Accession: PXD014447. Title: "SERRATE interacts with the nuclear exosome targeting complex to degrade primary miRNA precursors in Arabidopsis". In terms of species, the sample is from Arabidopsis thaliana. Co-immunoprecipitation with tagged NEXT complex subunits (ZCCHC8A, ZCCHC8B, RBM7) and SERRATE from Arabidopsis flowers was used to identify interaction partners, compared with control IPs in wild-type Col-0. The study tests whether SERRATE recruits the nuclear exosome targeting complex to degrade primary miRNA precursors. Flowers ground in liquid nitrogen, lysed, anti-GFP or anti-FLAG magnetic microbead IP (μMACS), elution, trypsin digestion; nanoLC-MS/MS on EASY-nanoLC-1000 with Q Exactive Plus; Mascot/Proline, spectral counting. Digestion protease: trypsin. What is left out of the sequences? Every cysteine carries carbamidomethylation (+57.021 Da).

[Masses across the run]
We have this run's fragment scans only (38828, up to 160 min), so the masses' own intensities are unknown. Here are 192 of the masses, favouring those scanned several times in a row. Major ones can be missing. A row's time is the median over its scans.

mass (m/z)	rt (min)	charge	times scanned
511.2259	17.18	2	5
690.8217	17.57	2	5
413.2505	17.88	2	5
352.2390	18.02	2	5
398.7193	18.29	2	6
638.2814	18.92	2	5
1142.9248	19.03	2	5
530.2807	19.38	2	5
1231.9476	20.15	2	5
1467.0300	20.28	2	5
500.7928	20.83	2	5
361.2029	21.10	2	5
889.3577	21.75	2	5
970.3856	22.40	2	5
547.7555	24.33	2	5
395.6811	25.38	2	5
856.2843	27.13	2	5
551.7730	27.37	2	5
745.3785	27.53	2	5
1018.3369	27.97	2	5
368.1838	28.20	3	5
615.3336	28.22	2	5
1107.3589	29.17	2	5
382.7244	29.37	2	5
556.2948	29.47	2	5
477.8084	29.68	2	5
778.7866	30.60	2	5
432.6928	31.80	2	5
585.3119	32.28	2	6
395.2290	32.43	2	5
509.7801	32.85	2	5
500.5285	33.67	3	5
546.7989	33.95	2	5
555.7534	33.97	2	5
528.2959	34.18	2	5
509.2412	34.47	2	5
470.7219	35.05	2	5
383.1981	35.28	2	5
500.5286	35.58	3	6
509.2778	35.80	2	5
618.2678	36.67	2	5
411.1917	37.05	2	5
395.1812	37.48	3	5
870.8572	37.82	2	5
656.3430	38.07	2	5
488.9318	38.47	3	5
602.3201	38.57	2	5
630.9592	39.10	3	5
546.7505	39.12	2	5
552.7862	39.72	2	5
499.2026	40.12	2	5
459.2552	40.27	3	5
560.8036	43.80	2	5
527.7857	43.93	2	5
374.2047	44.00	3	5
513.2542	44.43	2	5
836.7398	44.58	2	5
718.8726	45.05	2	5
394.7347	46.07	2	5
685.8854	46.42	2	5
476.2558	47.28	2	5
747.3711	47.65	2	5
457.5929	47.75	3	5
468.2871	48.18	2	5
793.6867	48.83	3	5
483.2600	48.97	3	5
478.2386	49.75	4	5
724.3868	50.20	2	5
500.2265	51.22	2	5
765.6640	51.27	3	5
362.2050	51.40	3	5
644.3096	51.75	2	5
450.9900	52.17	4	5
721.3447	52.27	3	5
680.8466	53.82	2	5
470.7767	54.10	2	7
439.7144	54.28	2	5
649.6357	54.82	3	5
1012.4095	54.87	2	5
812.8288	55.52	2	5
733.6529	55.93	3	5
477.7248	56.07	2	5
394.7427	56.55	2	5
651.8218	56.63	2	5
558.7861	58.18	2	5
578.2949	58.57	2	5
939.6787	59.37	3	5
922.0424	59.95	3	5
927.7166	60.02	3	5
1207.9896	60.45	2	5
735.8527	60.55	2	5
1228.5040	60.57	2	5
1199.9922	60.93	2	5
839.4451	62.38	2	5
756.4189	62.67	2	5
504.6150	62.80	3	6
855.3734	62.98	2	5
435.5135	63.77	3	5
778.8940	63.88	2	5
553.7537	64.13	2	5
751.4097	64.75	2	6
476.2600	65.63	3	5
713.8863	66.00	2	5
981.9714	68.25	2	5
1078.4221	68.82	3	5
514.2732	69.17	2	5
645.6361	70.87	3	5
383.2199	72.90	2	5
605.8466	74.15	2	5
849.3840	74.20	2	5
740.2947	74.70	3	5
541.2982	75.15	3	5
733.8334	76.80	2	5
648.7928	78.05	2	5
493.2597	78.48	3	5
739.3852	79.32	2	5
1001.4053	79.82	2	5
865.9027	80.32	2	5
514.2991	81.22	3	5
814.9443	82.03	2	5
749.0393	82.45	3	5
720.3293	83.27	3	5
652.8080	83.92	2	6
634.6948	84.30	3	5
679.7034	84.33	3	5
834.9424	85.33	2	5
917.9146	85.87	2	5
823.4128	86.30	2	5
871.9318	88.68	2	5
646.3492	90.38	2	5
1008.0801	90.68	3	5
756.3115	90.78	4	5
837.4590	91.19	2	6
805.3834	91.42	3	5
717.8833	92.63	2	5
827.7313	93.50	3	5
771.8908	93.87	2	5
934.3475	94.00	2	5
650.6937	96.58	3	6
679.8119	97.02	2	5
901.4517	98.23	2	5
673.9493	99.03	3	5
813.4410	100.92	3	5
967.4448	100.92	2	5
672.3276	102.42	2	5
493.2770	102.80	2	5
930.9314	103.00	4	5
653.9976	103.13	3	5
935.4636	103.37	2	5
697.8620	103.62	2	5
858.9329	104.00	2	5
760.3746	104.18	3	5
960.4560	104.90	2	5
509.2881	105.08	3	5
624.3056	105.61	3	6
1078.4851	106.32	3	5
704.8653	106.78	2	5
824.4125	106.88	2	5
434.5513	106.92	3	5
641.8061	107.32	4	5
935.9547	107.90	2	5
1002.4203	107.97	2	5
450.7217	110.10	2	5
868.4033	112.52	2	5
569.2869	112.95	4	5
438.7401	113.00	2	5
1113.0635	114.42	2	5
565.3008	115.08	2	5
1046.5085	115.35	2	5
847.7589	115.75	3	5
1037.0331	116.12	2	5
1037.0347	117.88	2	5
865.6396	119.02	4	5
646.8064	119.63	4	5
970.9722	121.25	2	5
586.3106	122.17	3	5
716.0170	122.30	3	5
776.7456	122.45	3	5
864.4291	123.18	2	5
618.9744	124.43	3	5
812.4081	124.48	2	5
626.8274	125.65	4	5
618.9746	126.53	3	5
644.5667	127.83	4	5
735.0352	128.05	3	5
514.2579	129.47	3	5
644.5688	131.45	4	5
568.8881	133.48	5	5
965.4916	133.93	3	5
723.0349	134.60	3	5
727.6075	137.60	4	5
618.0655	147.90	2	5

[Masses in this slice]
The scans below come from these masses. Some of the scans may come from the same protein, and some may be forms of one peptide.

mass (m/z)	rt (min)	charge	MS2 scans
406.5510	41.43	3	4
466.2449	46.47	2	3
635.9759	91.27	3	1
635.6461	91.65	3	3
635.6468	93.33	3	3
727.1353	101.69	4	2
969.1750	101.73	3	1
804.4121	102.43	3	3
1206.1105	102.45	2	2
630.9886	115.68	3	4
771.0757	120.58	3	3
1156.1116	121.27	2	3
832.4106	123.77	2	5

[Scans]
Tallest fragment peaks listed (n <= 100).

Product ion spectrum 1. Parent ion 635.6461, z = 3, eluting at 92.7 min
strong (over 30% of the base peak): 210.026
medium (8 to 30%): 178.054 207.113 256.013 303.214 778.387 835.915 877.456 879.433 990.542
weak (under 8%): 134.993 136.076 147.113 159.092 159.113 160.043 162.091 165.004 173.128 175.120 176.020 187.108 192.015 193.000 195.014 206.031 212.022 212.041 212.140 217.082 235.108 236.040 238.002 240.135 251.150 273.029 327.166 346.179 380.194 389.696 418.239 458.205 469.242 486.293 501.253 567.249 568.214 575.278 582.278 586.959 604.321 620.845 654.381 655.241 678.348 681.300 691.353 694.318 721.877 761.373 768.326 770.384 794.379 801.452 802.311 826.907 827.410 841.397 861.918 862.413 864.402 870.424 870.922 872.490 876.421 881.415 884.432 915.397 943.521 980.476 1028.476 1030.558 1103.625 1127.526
Match: FSNNSDHLLVSSWDKR
How sure: high, 99%
Protein: Mitotic checkpoint protein BUB3.1 (BUB3.1, Q9LJN8)
Peak assignments: 303.214 y2; 879.433 y15(2+); 778.387 y6; 877.456 y7; 990.542 y8; 835.915 y14(2+); 207.113 a2; 159.113 int VS-CO; 235.108 b2; 175.120 y1; 620.845 y10(2+); 827.410 y14-NH3(2+); 870.922 y15-NH3(2+); 691.353 y5; 915.397 b8; 721.877 y12(2+); 1103.625 y9; 870.424 y15-H2O(2+); 604.321 y4; 1028.476 b9; 389.696 y6(2+); 187.108 int VS; 802.311 b7; 418.239 y3; 458.205 b8(2+); 346.179 y5(2+); 159.092 immonium W; 826.907 y14-H2O(2+); 251.150 int HL; 770.384 y13-NH3(2+); 678.348 y11(2+)

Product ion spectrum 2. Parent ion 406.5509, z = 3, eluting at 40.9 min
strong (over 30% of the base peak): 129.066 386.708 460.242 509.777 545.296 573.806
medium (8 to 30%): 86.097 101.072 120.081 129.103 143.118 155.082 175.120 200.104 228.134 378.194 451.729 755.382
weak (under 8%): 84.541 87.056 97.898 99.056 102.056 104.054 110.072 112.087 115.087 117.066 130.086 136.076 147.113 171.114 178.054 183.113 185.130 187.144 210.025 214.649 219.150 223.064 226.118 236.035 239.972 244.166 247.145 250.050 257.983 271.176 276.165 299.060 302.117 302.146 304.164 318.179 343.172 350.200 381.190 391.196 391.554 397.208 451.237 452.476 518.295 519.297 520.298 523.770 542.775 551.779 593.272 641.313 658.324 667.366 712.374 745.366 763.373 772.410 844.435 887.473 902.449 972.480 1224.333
Match: AGAVFPQRSER
How sure: high, 99%
Protein: TOM1-like protein 9 (TOL9, Q8L860)
Peak assignments: 573.806 y10(2+); 460.242 y7(2+); 509.777 y8(2+); 545.296 y9(2+); 386.708 y6(2+); 129.066 b2; 120.081 immonium F; 175.120 y1; 101.072 a2; 378.194 y6-NH3(2+); 200.104 b3; 755.382 y6-NH3; 143.118 int AV-CO; 228.134 int GAV; 451.729 y7-NH3(2+); 171.114 int AV; 772.410 y6; 219.150 int VF-CO; 902.449 y7-NH3; 112.087 immonium R-NH3; 102.056 immonium E; 451.237 y7-H2O(2+); 226.118 int PQ; 247.145 int VF; 658.324 y5-NH3; 391.196 y3; 304.164 y2

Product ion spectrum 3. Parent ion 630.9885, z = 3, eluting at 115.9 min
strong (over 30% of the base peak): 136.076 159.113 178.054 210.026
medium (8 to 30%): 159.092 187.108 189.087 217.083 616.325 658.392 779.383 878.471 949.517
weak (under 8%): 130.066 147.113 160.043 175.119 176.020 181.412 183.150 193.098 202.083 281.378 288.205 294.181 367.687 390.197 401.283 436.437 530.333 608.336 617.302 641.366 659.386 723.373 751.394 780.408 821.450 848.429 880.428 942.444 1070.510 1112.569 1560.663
Match: ARYPQYYAGYQELLR
How sure: high, 99%
Protein: TOM1-like protein 9 (TOL9, Q8L860)
Peak assignments: 136.076 immonium Y; 878.471 y7; 949.517 y8; 779.383 b6; 616.325 b5; 658.392 y5; 175.119 y1; 751.394 a6; 1070.510 b9; 821.450 y6; 1112.569 y9; 530.333 y4; 942.444 b7; 288.205 y2; 641.366 y5-NH3; 390.197 b6(2+); 401.283 y3

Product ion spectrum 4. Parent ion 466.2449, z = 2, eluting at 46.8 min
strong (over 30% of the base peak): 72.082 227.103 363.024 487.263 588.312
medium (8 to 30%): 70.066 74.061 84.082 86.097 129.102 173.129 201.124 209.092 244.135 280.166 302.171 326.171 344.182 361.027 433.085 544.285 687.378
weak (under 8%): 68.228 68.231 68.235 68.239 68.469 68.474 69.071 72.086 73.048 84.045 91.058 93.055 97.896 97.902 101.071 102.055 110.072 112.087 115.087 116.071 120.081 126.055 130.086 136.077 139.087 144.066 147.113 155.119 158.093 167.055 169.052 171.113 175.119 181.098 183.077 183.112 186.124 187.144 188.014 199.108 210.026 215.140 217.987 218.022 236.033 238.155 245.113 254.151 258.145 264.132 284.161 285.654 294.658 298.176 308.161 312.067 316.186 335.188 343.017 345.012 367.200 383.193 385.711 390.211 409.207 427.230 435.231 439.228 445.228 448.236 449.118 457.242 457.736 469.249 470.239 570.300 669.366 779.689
Match: [Acetyl]-TTVTPSAGR
How sure: high, 99%
Protein: Mitotic checkpoint protein BUB3.1 (BUB3.1, Q9LJN8)
Peak assignments: 487.263 y5; 588.312 y6; 227.103 b2-H2O; 72.082 immonium V; 74.061 immonium T; 173.129 int TV-CO; 201.124 int TV; 280.166 int VTP-H2O; 326.171 b3-H2O; 244.135 y5(2+); 70.066 immonium P; 344.182 b3; 302.171 int TVT; 687.378 y7; 175.119 y1; 245.113 b2; 385.711 y8-H2O(2+); 445.228 b4; 294.658 y6(2+); 390.211 y4; 298.176 int VTP; 316.186 a3; 285.654 y6-H2O(2+); 335.188 y7-H2O(2+); 470.239 y5-NH3; 570.300 y6-H2O; 199.108 int TP; 171.113 int TP-CO; 181.098 int TP-H2O; 469.249 y5-H2O; 116.071 a1; 144.066 b1; 284.161 int TVT-H2O; 669.366 y7-H2O; 457.736 p-NH3(2+); 158.093 y1-NH3; 183.112 int TV-H2O; 112.087 immonium R-NH3; 457.242 p-H2O(2+)

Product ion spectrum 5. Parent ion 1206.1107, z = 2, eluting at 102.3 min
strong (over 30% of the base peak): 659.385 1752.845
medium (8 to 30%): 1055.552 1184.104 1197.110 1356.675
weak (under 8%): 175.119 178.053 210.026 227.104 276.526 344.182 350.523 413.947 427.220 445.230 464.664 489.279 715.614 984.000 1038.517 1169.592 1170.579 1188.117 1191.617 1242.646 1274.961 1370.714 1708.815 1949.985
Against scan 4, this peptide measures about 1479.73 Da heavier. Recurring here: scan 4's b3, b4 and y1. Moved by the same mass, divided by the ion's charge: scan 4's y5(2+) to 984.000 (y19(2+) here).
Match: [Acetyl]-TTVTPSAGRELSNPPSDGISNLR
How sure: fairly high, 90%
Protein: Mitotic checkpoint protein BUB3.1 (BUB3.1, Q9LJN8)
Peak assignments: 659.385 y6; 1752.845 b17; 1197.110 p-H2O(2+); 1055.552 y10; 1356.675 b13; 445.230 b4; 175.119 y1; 1949.985 y19-NH3; 1038.517 y10-NH3; 984.000 y19(2+); 344.182 b3; 227.104 b2-H2O; 1242.646 b12; 1169.592 y11; 427.220 b4-H2O; 489.279 y4

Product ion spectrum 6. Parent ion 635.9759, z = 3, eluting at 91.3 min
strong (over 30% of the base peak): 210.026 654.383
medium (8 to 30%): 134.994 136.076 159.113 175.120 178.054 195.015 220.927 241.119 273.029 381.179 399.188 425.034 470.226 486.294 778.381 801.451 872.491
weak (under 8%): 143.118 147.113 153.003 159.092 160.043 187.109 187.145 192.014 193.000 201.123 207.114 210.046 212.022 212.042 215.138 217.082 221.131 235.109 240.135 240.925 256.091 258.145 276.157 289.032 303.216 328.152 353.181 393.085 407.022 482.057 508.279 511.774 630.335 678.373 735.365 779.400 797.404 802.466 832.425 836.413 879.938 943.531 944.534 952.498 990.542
Against scan 1, this peptide measures about 0.99 Da heavier. Recurring here: scan 1's b2, y1, y2, y6 and y8. Shifted by that mass, divided by the ion's charge: scan 1's y14(2+) to 836.413.
Match: FSNN[Deamidated]SDHLLVSSWDKR
How sure: low, 60%
Runners-up: FSN[Deamidated]NSDHLLVSSWDKR (very low, 20%); anything else (very low, 20%)
Same sequence; the site is what is uncertain.
Protein: Mitotic checkpoint protein BUB3.1 (BUB3.1, Q9LJN8), if the peptide is right
Peak assignments for the first candidate: 778.381 y6; 175.120 y1; 303.216 y2; 990.542 y8; 836.413 y14(2+); 235.109 b2; 159.092 immonium W; 207.114 a2

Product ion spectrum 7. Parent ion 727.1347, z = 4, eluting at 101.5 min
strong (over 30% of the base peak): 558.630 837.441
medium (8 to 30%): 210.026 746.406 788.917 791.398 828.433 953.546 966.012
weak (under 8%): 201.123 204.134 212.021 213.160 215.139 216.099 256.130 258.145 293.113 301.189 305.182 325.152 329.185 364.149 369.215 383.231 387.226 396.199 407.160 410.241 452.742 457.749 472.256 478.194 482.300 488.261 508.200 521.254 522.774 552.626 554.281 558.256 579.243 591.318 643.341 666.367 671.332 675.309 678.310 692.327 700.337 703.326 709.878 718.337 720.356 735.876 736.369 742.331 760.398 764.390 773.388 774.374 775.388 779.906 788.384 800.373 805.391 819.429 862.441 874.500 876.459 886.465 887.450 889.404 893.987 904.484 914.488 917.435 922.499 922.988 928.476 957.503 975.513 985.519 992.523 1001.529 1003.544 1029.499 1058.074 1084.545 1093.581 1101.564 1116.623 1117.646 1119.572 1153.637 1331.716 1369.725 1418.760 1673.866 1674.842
Match: VLTNYEAIASGLPGTSSQIEKPKSETGK
How sure: high, 99%
Protein: TOM1-like protein 9 (TOL9, Q8L860)
Peak assignments: 837.441 y16(2+); 558.630 y16(3+); 791.398 b7; 746.406 y7; 788.917 y15(2+); 828.433 y16-H2O(2+); 966.012 y19(2+); 904.484 b8; 1001.529 y20(2+); 773.388 b7-H2O; 922.499 y18(2+); 1101.564 b11-H2O; 1003.544 y9; 213.160 b2; 774.374 b7-NH3; 760.398 y14(2+); 521.254 y5; 709.878 y13(2+); 305.182 y3; 369.215 int LPGT; 887.450 b8-NH3; 216.099 int TN; 1119.572 b11; 975.513 b9; 874.500 y8; 893.987 y17(2+); 1116.623 y10; 779.906 y15-H2O(2+); 558.256 int PGTSSQ; 1673.866 y16; 1331.716 y12; 666.367 y12(2+); 204.134 y2; 1058.074 y21(2+); 1418.760 y13; 720.356 b6; 293.113 int YE; 407.160 int NYE; 1093.581 y22(2+); 591.318 b5; 992.523 y20-H2O(2+); 985.519 y9-H2O; 1369.725 b14-NH3; 258.145 int EK; 703.326 b6-NH3; 215.139 int LT; 886.465 b8-H2O; 329.185 int LTN; 256.130 int PGT; 957.503 b9-H2O; 478.194 int NYEA; 364.149 int YEA; 410.241 b4-H2O

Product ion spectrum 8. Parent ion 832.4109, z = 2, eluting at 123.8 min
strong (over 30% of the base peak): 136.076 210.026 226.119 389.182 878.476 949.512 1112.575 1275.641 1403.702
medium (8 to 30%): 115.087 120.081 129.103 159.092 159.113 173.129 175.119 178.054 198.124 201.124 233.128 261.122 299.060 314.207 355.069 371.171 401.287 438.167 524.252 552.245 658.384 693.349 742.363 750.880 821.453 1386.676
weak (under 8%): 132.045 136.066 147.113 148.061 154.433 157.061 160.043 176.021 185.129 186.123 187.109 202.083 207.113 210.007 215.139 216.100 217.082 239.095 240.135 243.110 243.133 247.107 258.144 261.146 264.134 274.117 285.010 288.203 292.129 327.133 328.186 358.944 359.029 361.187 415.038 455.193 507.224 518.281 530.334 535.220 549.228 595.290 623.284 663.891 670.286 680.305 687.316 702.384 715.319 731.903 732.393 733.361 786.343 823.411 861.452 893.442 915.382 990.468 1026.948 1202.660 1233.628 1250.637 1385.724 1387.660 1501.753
Compared with scan 3, the neutral mass is about 227.14 Da lighter. Recurring here: that scan's y2, y3, y4, y5, y6, y7, y8 and y9. Moved by the same mass: that scan's b5 to 389.182 (b3 here), b6 to 552.245 (b4 here).
Match: YPQYYAGYQELLR
How sure: high, 99%
Protein: TOM1-like protein 9 (TOL9, Q8L860)
Peak assignments: 1112.575 y9; 949.512 y8; 1275.641 y10; 878.476 y7; 226.119 int PQ; 389.182 b3; 136.076 immonium Y; 1403.702 y11; 750.880 y12(2+); 233.128 a2; 552.245 b4; 175.119 y1; 524.252 a4; 261.122 b2; 658.384 y5; 693.349 y11-H2O(2+); 1386.676 y11-NH3; 198.124 int PQ-CO; 371.171 b3-H2O; 821.453 y6; 401.287 y3; 742.363 y12-NH3(2+); 530.334 y4; 623.284 int PQYYA; 823.411 p-H2O(2+); 288.203 y2; 292.129 int QY; 361.187 a3; 264.134 int QY-CO; 243.110 b2-H2O; 455.193 int QYY; 243.133 int EL; 215.139 int EL-CO; 861.452 y7-NH3; 786.343 b6; 680.305 int PQYYAG; 535.220 b4-NH3; 327.133 int YY

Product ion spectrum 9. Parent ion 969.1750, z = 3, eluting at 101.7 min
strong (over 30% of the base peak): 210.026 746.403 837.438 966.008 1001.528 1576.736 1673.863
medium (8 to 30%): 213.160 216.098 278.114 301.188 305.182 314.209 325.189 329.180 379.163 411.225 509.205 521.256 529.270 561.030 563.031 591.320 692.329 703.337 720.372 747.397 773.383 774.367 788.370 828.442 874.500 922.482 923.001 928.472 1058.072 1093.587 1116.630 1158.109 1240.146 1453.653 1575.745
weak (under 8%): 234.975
The same neutral mass as scan 7, at another charge and at about the same time. The peaks in common include that scan's y10, y16, y16(2+), y18(2+), y19(2+), y20(2+), y21(2+) and y22(2+).
Match: VLTNYEAIASGLPGTSSQIEKPKSETGK
How sure: high, 99%
Protein: TOM1-like protein 9 (TOL9, Q8L860)
Peak assignments: 837.438 y16(2+); 1001.528 y20(2+); 1673.863 y16; 746.403 y7; 966.008 y19(2+); 1093.587 y22(2+); 1058.072 y21(2+); 1158.109 y23(2+); 828.442 y16-H2O(2+); 216.098 int TN; 379.163 int TNY; 874.500 y8; 314.209 b3; 922.482 y18(2+); 521.256 y5; 591.320 b5; 305.182 y3; 213.160 b2; 774.367 b7-NH3; 703.337 b6-NH3; 1116.630 y10; 278.114 int NY; 773.383 b7-H2O; 411.225 b4-NH3; 325.189 int GLPG; 329.180 int LTN

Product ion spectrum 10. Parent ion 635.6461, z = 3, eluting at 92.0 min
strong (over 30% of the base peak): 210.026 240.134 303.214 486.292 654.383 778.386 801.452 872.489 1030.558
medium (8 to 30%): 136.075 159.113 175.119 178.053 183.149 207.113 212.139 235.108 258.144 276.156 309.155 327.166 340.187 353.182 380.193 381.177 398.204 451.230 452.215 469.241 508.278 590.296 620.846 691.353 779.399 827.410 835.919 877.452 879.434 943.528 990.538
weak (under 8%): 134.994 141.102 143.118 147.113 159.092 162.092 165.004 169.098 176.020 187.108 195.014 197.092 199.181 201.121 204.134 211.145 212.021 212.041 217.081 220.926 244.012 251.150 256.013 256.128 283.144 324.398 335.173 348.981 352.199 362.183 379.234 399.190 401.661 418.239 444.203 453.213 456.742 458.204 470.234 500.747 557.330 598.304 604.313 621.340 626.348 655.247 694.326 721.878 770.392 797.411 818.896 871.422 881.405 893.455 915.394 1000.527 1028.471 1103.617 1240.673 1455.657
The same precursor as scan 1. The peaks in common include that scan's y6, y7, y8, y9, y10(2+), y12(2+), y14(2+) and y15(2+).
Match: FSNNSDHLLVSSWDKR
How sure: high, 99%
Protein: Mitotic checkpoint protein BUB3.1 (BUB3.1, Q9LJN8)
Peak assignments: 303.214 y2; 778.386 y6; 879.434 y15(2+); 877.452 y7; 381.177 y6-NH3(2+); 207.113 a2; 990.538 y8; 835.919 y14(2+); 175.119 y1; 691.353 y5; 620.846 y10(2+); 235.108 b2; 827.410 y14-NH3(2+); 1103.617 y9; 915.394 b8; 401.661 b7(2+); 721.878 y12(2+); 604.313 y4; 159.092 immonium W; 1028.471 b9; 418.239 y3; 1240.673 y10; 458.204 b8(2+); 453.213 int SDHL; 770.392 y13-NH3(2+)

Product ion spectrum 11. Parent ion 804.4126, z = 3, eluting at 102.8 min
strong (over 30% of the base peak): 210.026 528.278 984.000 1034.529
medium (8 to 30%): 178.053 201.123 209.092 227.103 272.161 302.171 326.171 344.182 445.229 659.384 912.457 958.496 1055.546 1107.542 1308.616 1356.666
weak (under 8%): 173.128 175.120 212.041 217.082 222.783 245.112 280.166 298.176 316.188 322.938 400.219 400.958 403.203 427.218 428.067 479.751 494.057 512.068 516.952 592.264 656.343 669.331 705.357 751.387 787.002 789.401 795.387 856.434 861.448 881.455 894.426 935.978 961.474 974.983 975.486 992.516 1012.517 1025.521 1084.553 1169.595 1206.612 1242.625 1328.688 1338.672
Same neutral mass as scan 5, at another charge. Recurring here: scan 5's b4, b12, b13, y1, y6, y10, y11 and y19(2+).
Match: [Acetyl]-TTVTPSAGRELSNPPSDGISNLR
How sure: fairly high, 90%
Protein: Mitotic checkpoint protein BUB3.1 (BUB3.1, Q9LJN8)
Peak assignments: 984.000 y19(2+); 1034.529 y20(2+); 528.278 y10(2+); 659.384 y6; 344.182 b3; 958.496 y9; 227.103 b2-H2O; 445.229 b4; 326.171 b3-H2O; 1055.546 y10; 1356.666 b13; 201.123 int TV; 302.171 int TVT; 316.188 a3; 975.486 y19-NH3(2+); 173.128 int TV-CO; 856.434 y16(2+); 175.120 y1; 861.448 y8; 245.112 b2; 298.176 int VTP; 479.751 y9(2+); 427.218 b4-H2O; 280.166 int VTP-H2O; 1025.521 y20-H2O(2+); 1328.688 a13; 974.983 y19-H2O(2+); 1242.625 b12; 1338.672 b13-H2O; 1169.595 y11

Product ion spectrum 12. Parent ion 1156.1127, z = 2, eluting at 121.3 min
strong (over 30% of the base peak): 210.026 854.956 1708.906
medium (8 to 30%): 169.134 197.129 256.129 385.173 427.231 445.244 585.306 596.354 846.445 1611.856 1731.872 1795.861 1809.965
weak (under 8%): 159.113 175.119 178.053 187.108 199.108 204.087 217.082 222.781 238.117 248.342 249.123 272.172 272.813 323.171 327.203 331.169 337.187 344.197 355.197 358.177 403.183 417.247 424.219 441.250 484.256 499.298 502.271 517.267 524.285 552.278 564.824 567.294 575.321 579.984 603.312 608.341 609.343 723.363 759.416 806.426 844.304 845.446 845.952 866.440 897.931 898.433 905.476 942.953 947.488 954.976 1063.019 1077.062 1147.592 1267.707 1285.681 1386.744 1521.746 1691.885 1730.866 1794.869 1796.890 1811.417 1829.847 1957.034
Match: SAPVFTPPQTQPLTSYPPNLR
How sure: high, 99%
Protein: TOM1-like protein 9 (TOL9, Q8L860)
Peak assignments: 1708.906 y15; 854.956 y15(2+); 596.354 y5; 1809.965 y16; 1611.856 y14; 197.129 int PV; 1795.861 b17-NH3; 585.306 b6-H2O; 169.134 int PV-CO; 846.445 y7; 256.129 b3; 445.244 int PVFT; 484.256 b5-H2O; 552.278 int PPQTQ; 1386.744 y12; 1957.034 y17; 355.197 b4; 603.312 b6; 327.203 a4; 344.197 int PVF; 905.476 y16(2+); 759.416 y6; 1285.681 y11; 337.187 b4-H2O; 238.117 b3-H2O; 845.952 y15-H2O(2+); 806.426 y14(2+); 323.171 int PPQ; 1691.885 y15-NH3; 424.219 int TPPQ; 947.488 y8; 1147.592 p-NH3(2+); 175.119 y1; 1077.062 y19(2+); 502.271 b5; 499.298 y4; 358.177 int YPP; 199.108 int TP; 575.321 a6; 249.123 int FT

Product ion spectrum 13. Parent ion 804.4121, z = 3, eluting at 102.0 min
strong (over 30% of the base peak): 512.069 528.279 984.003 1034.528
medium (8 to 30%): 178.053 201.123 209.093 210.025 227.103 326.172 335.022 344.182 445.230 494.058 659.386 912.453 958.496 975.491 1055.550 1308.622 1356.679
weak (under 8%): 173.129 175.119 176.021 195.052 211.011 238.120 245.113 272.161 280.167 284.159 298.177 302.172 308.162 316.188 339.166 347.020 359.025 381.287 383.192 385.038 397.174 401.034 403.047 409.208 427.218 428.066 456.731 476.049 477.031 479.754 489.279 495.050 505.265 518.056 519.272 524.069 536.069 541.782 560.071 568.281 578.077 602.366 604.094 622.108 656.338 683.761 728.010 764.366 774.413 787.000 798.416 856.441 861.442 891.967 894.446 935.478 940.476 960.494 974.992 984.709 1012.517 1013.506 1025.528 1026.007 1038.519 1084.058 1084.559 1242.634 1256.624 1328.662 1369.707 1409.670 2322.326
The same precursor as scan 11. The peaks in common include scan 11's y8, y9, y9(2+), y10, y10(2+), y16(2+), y19(2+) and y20(2+).
Match: [Acetyl]-TTVTPSAGRELSNPPSDGISNLR
How sure: high, 99%
Protein: Mitotic checkpoint protein BUB3.1 (BUB3.1, Q9LJN8)
Peak assignments: 984.003 y19(2+); 528.279 y10(2+); 1034.528 y20(2+); 227.103 b2-H2O; 344.182 b3; 445.230 b4; 659.386 y6; 326.172 b3-H2O; 958.496 y9; 1055.550 y10; 1356.679 b13; 201.123 int TV; 975.491 y19-NH3(2+); 302.172 int TVT; 173.129 int TV-CO; 298.177 int VTP; 935.478 y18(2+); 974.992 y19-H2O(2+); 861.442 y8; 316.188 a3; 245.113 b2; 175.119 y1; 856.441 y16(2+); 1025.528 y20-H2O(2+); 1084.559 y21(2+) iso1; 280.167 int VTP-H2O; 1026.007 y20-NH3(2+); 427.218 b4-H2O; 1242.634 b12; 479.754 y9(2+); 1256.624 y12; 774.413 y7; 891.967 y17(2+); 489.279 y4; 1084.058 y21(2+); 284.159 int TVT-H2O; 1038.519 y10-NH3; 1369.707 y13; 798.416 p-H2O(3+); 519.272 y10-H2O(2+); 602.366 y5; 397.174 int PPSD

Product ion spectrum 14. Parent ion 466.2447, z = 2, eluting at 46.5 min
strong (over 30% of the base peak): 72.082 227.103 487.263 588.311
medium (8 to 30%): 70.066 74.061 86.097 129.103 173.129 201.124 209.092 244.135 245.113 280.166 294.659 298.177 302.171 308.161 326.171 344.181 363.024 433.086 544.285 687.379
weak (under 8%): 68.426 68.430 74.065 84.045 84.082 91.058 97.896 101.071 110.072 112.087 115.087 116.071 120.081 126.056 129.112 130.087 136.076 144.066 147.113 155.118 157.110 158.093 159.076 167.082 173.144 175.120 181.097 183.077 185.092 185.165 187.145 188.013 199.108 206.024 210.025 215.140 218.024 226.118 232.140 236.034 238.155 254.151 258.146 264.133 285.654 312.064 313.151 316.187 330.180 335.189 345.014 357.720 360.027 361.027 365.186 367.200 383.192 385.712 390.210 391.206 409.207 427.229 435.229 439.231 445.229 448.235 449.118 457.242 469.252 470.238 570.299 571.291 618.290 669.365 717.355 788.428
The same precursor as scan 4 and at about the same time. The peaks in common include that scan's b4, y1, y4, y5, y5(2+), y6, y6(2+) and y7.
Match: [Acetyl]-TTVTPSAGR
How sure: high, 99%
Protein: Mitotic checkpoint protein BUB3.1 (BUB3.1, Q9LJN8)
Peak assignments: 487.263 y5; 588.311 y6; 227.103 b2-H2O; 72.082 immonium V; 74.061 immonium T; 173.129 int TV-CO; 280.166 int VTP-H2O; 201.124 int TV; 326.171 b3-H2O; 244.135 y5(2+); 344.181 b3; 70.066 immonium P; 687.379 y7; 302.171 int TVT; 245.113 b2; 298.177 int VTP; 294.659 y6(2+); 390.210 y4; 175.120 y1; 445.229 b4; 316.187 a3; 470.238 y5-NH3; 385.712 y8-H2O(2+); 285.654 y6-H2O(2+); 181.097 int TP-H2O; 469.252 y5-H2O; 199.108 int TP; 116.071 a1; 144.066 b1; 788.428 y8; 570.299 y6-H2O; 112.087 immonium R-NH3; 232.140 y2; 158.093 y1-NH3; 335.189 y7-H2O(2+); 159.076 int SA; 669.365 y7-H2O; 185.092 int PS; 313.151 int PSAG; 167.082 int PS-H2O; 457.242 p-H2O(2+); 157.110 y1-H2O; 129.112 immonium R

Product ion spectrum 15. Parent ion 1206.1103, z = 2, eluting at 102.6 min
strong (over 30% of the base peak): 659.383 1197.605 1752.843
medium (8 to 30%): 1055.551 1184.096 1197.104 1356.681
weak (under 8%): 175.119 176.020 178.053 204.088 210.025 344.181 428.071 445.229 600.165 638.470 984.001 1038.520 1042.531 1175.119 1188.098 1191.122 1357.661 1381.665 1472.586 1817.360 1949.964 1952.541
The same precursor as scan 5 and at about the same time. Shared peaks include that scan's b3, b4, b13, b17, y1, y6, y10 and y19(2+).
Match: [Acetyl]-TTVTPSAGRELSNPPSDGISNLR
How sure: fairly high, 90%
Protein: Mitotic checkpoint protein BUB3.1 (BUB3.1, Q9LJN8)
Peak assignments: 659.383 y6; 1752.843 b17; 1197.605 p-NH3(2+); 1055.551 y10; 1356.681 b13; 1197.104 p-H2O(2+); 344.181 b3; 445.229 b4; 175.119 y1; 1949.964 y19-NH3; 984.001 y19(2+); 1038.520 y10-NH3; 1042.531 b10

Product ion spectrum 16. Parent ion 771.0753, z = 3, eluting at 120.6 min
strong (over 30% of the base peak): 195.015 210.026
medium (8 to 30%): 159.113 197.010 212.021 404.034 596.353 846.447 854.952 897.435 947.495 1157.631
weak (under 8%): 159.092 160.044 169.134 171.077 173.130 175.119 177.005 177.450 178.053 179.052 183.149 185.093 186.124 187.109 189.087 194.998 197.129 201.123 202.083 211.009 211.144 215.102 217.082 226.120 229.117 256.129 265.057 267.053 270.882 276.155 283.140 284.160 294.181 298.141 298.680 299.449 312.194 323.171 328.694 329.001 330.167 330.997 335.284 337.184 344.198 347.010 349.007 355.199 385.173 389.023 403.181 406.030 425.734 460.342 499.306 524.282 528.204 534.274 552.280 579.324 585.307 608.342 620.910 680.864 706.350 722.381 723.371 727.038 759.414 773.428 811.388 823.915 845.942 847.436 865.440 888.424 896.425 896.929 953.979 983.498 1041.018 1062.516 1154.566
Same neutral mass as scan 12, in a different charge state. The peaks in common include that scan's b3, b4, y1, y5, y6, y7, y8 and y15(2+).
Match: SAPVFTPPQTQPLTSYPPNLR
How sure: high, 99%
Protein: TOM1-like protein 9 (TOL9, Q8L860)
Peak assignments: 596.353 y5; 1157.631 y10; 947.495 y8; 854.952 y15(2+); 846.447 y7; 585.307 b6-H2O; 552.280 int PPQTQ; 294.181 int PLT-H2O; 845.942 y15-H2O(2+); 759.414 y6; 344.198 int PVF; 323.171 int PPQ; 175.119 y1; 256.129 b3; 579.324 y10(2+); 298.680 y5(2+); 337.184 b4-H2O; 355.199 b4; 312.194 int PLT

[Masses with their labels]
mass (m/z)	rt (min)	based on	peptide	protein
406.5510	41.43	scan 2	AGAVFPQRSER	TOL9
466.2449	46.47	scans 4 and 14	[Acetyl]-TTVTPSAGR	BUB3.1
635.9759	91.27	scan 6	FSNN[Deamidated]SDHLLVSSWDKR (uncertain)	BUB3.1, if the peptide is right
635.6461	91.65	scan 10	FSNNSDHLLVSSWDKR	BUB3.1
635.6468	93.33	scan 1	FSNNSDHLLVSSWDKR	BUB3.1
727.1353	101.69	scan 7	VLTNYEAIASGLPGTSSQIEKPKSETGK	TOL9
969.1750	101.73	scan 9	VLTNYEAIASGLPGTSSQIEKPKSETGK	TOL9
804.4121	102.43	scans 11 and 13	[Acetyl]-TTVTPSAGRELSNPPSDGISNLR	BUB3.1
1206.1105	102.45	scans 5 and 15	[Acetyl]-TTVTPSAGRELSNPPSDGISNLR	BUB3.1
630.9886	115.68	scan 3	ARYPQYYAGYQELLR	TOL9
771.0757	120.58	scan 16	SAPVFTPPQTQPLTSYPPNLR	TOL9
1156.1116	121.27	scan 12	SAPVFTPPQTQPLTSYPPNLR	TOL9
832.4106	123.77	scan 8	YPQYYAGYQELLR	TOL9

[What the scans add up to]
- Scans 1, 4, 5, 10, 11, 13, 14 and 15: 3 peptides of Mitotic checkpoint protein BUB3.1 (BUB3.1, Q9LJN8). These scans cover residues 2-40 of its 340 residues. Scan 6 may belong here too.
- Scans 2, 3, 7, 8, 9, 12 and 16: 5 peptides of TOM1-like protein 9 (TOL9, Q8L860). These scans cover residues 118-164 and 259-286 of its 675 residues.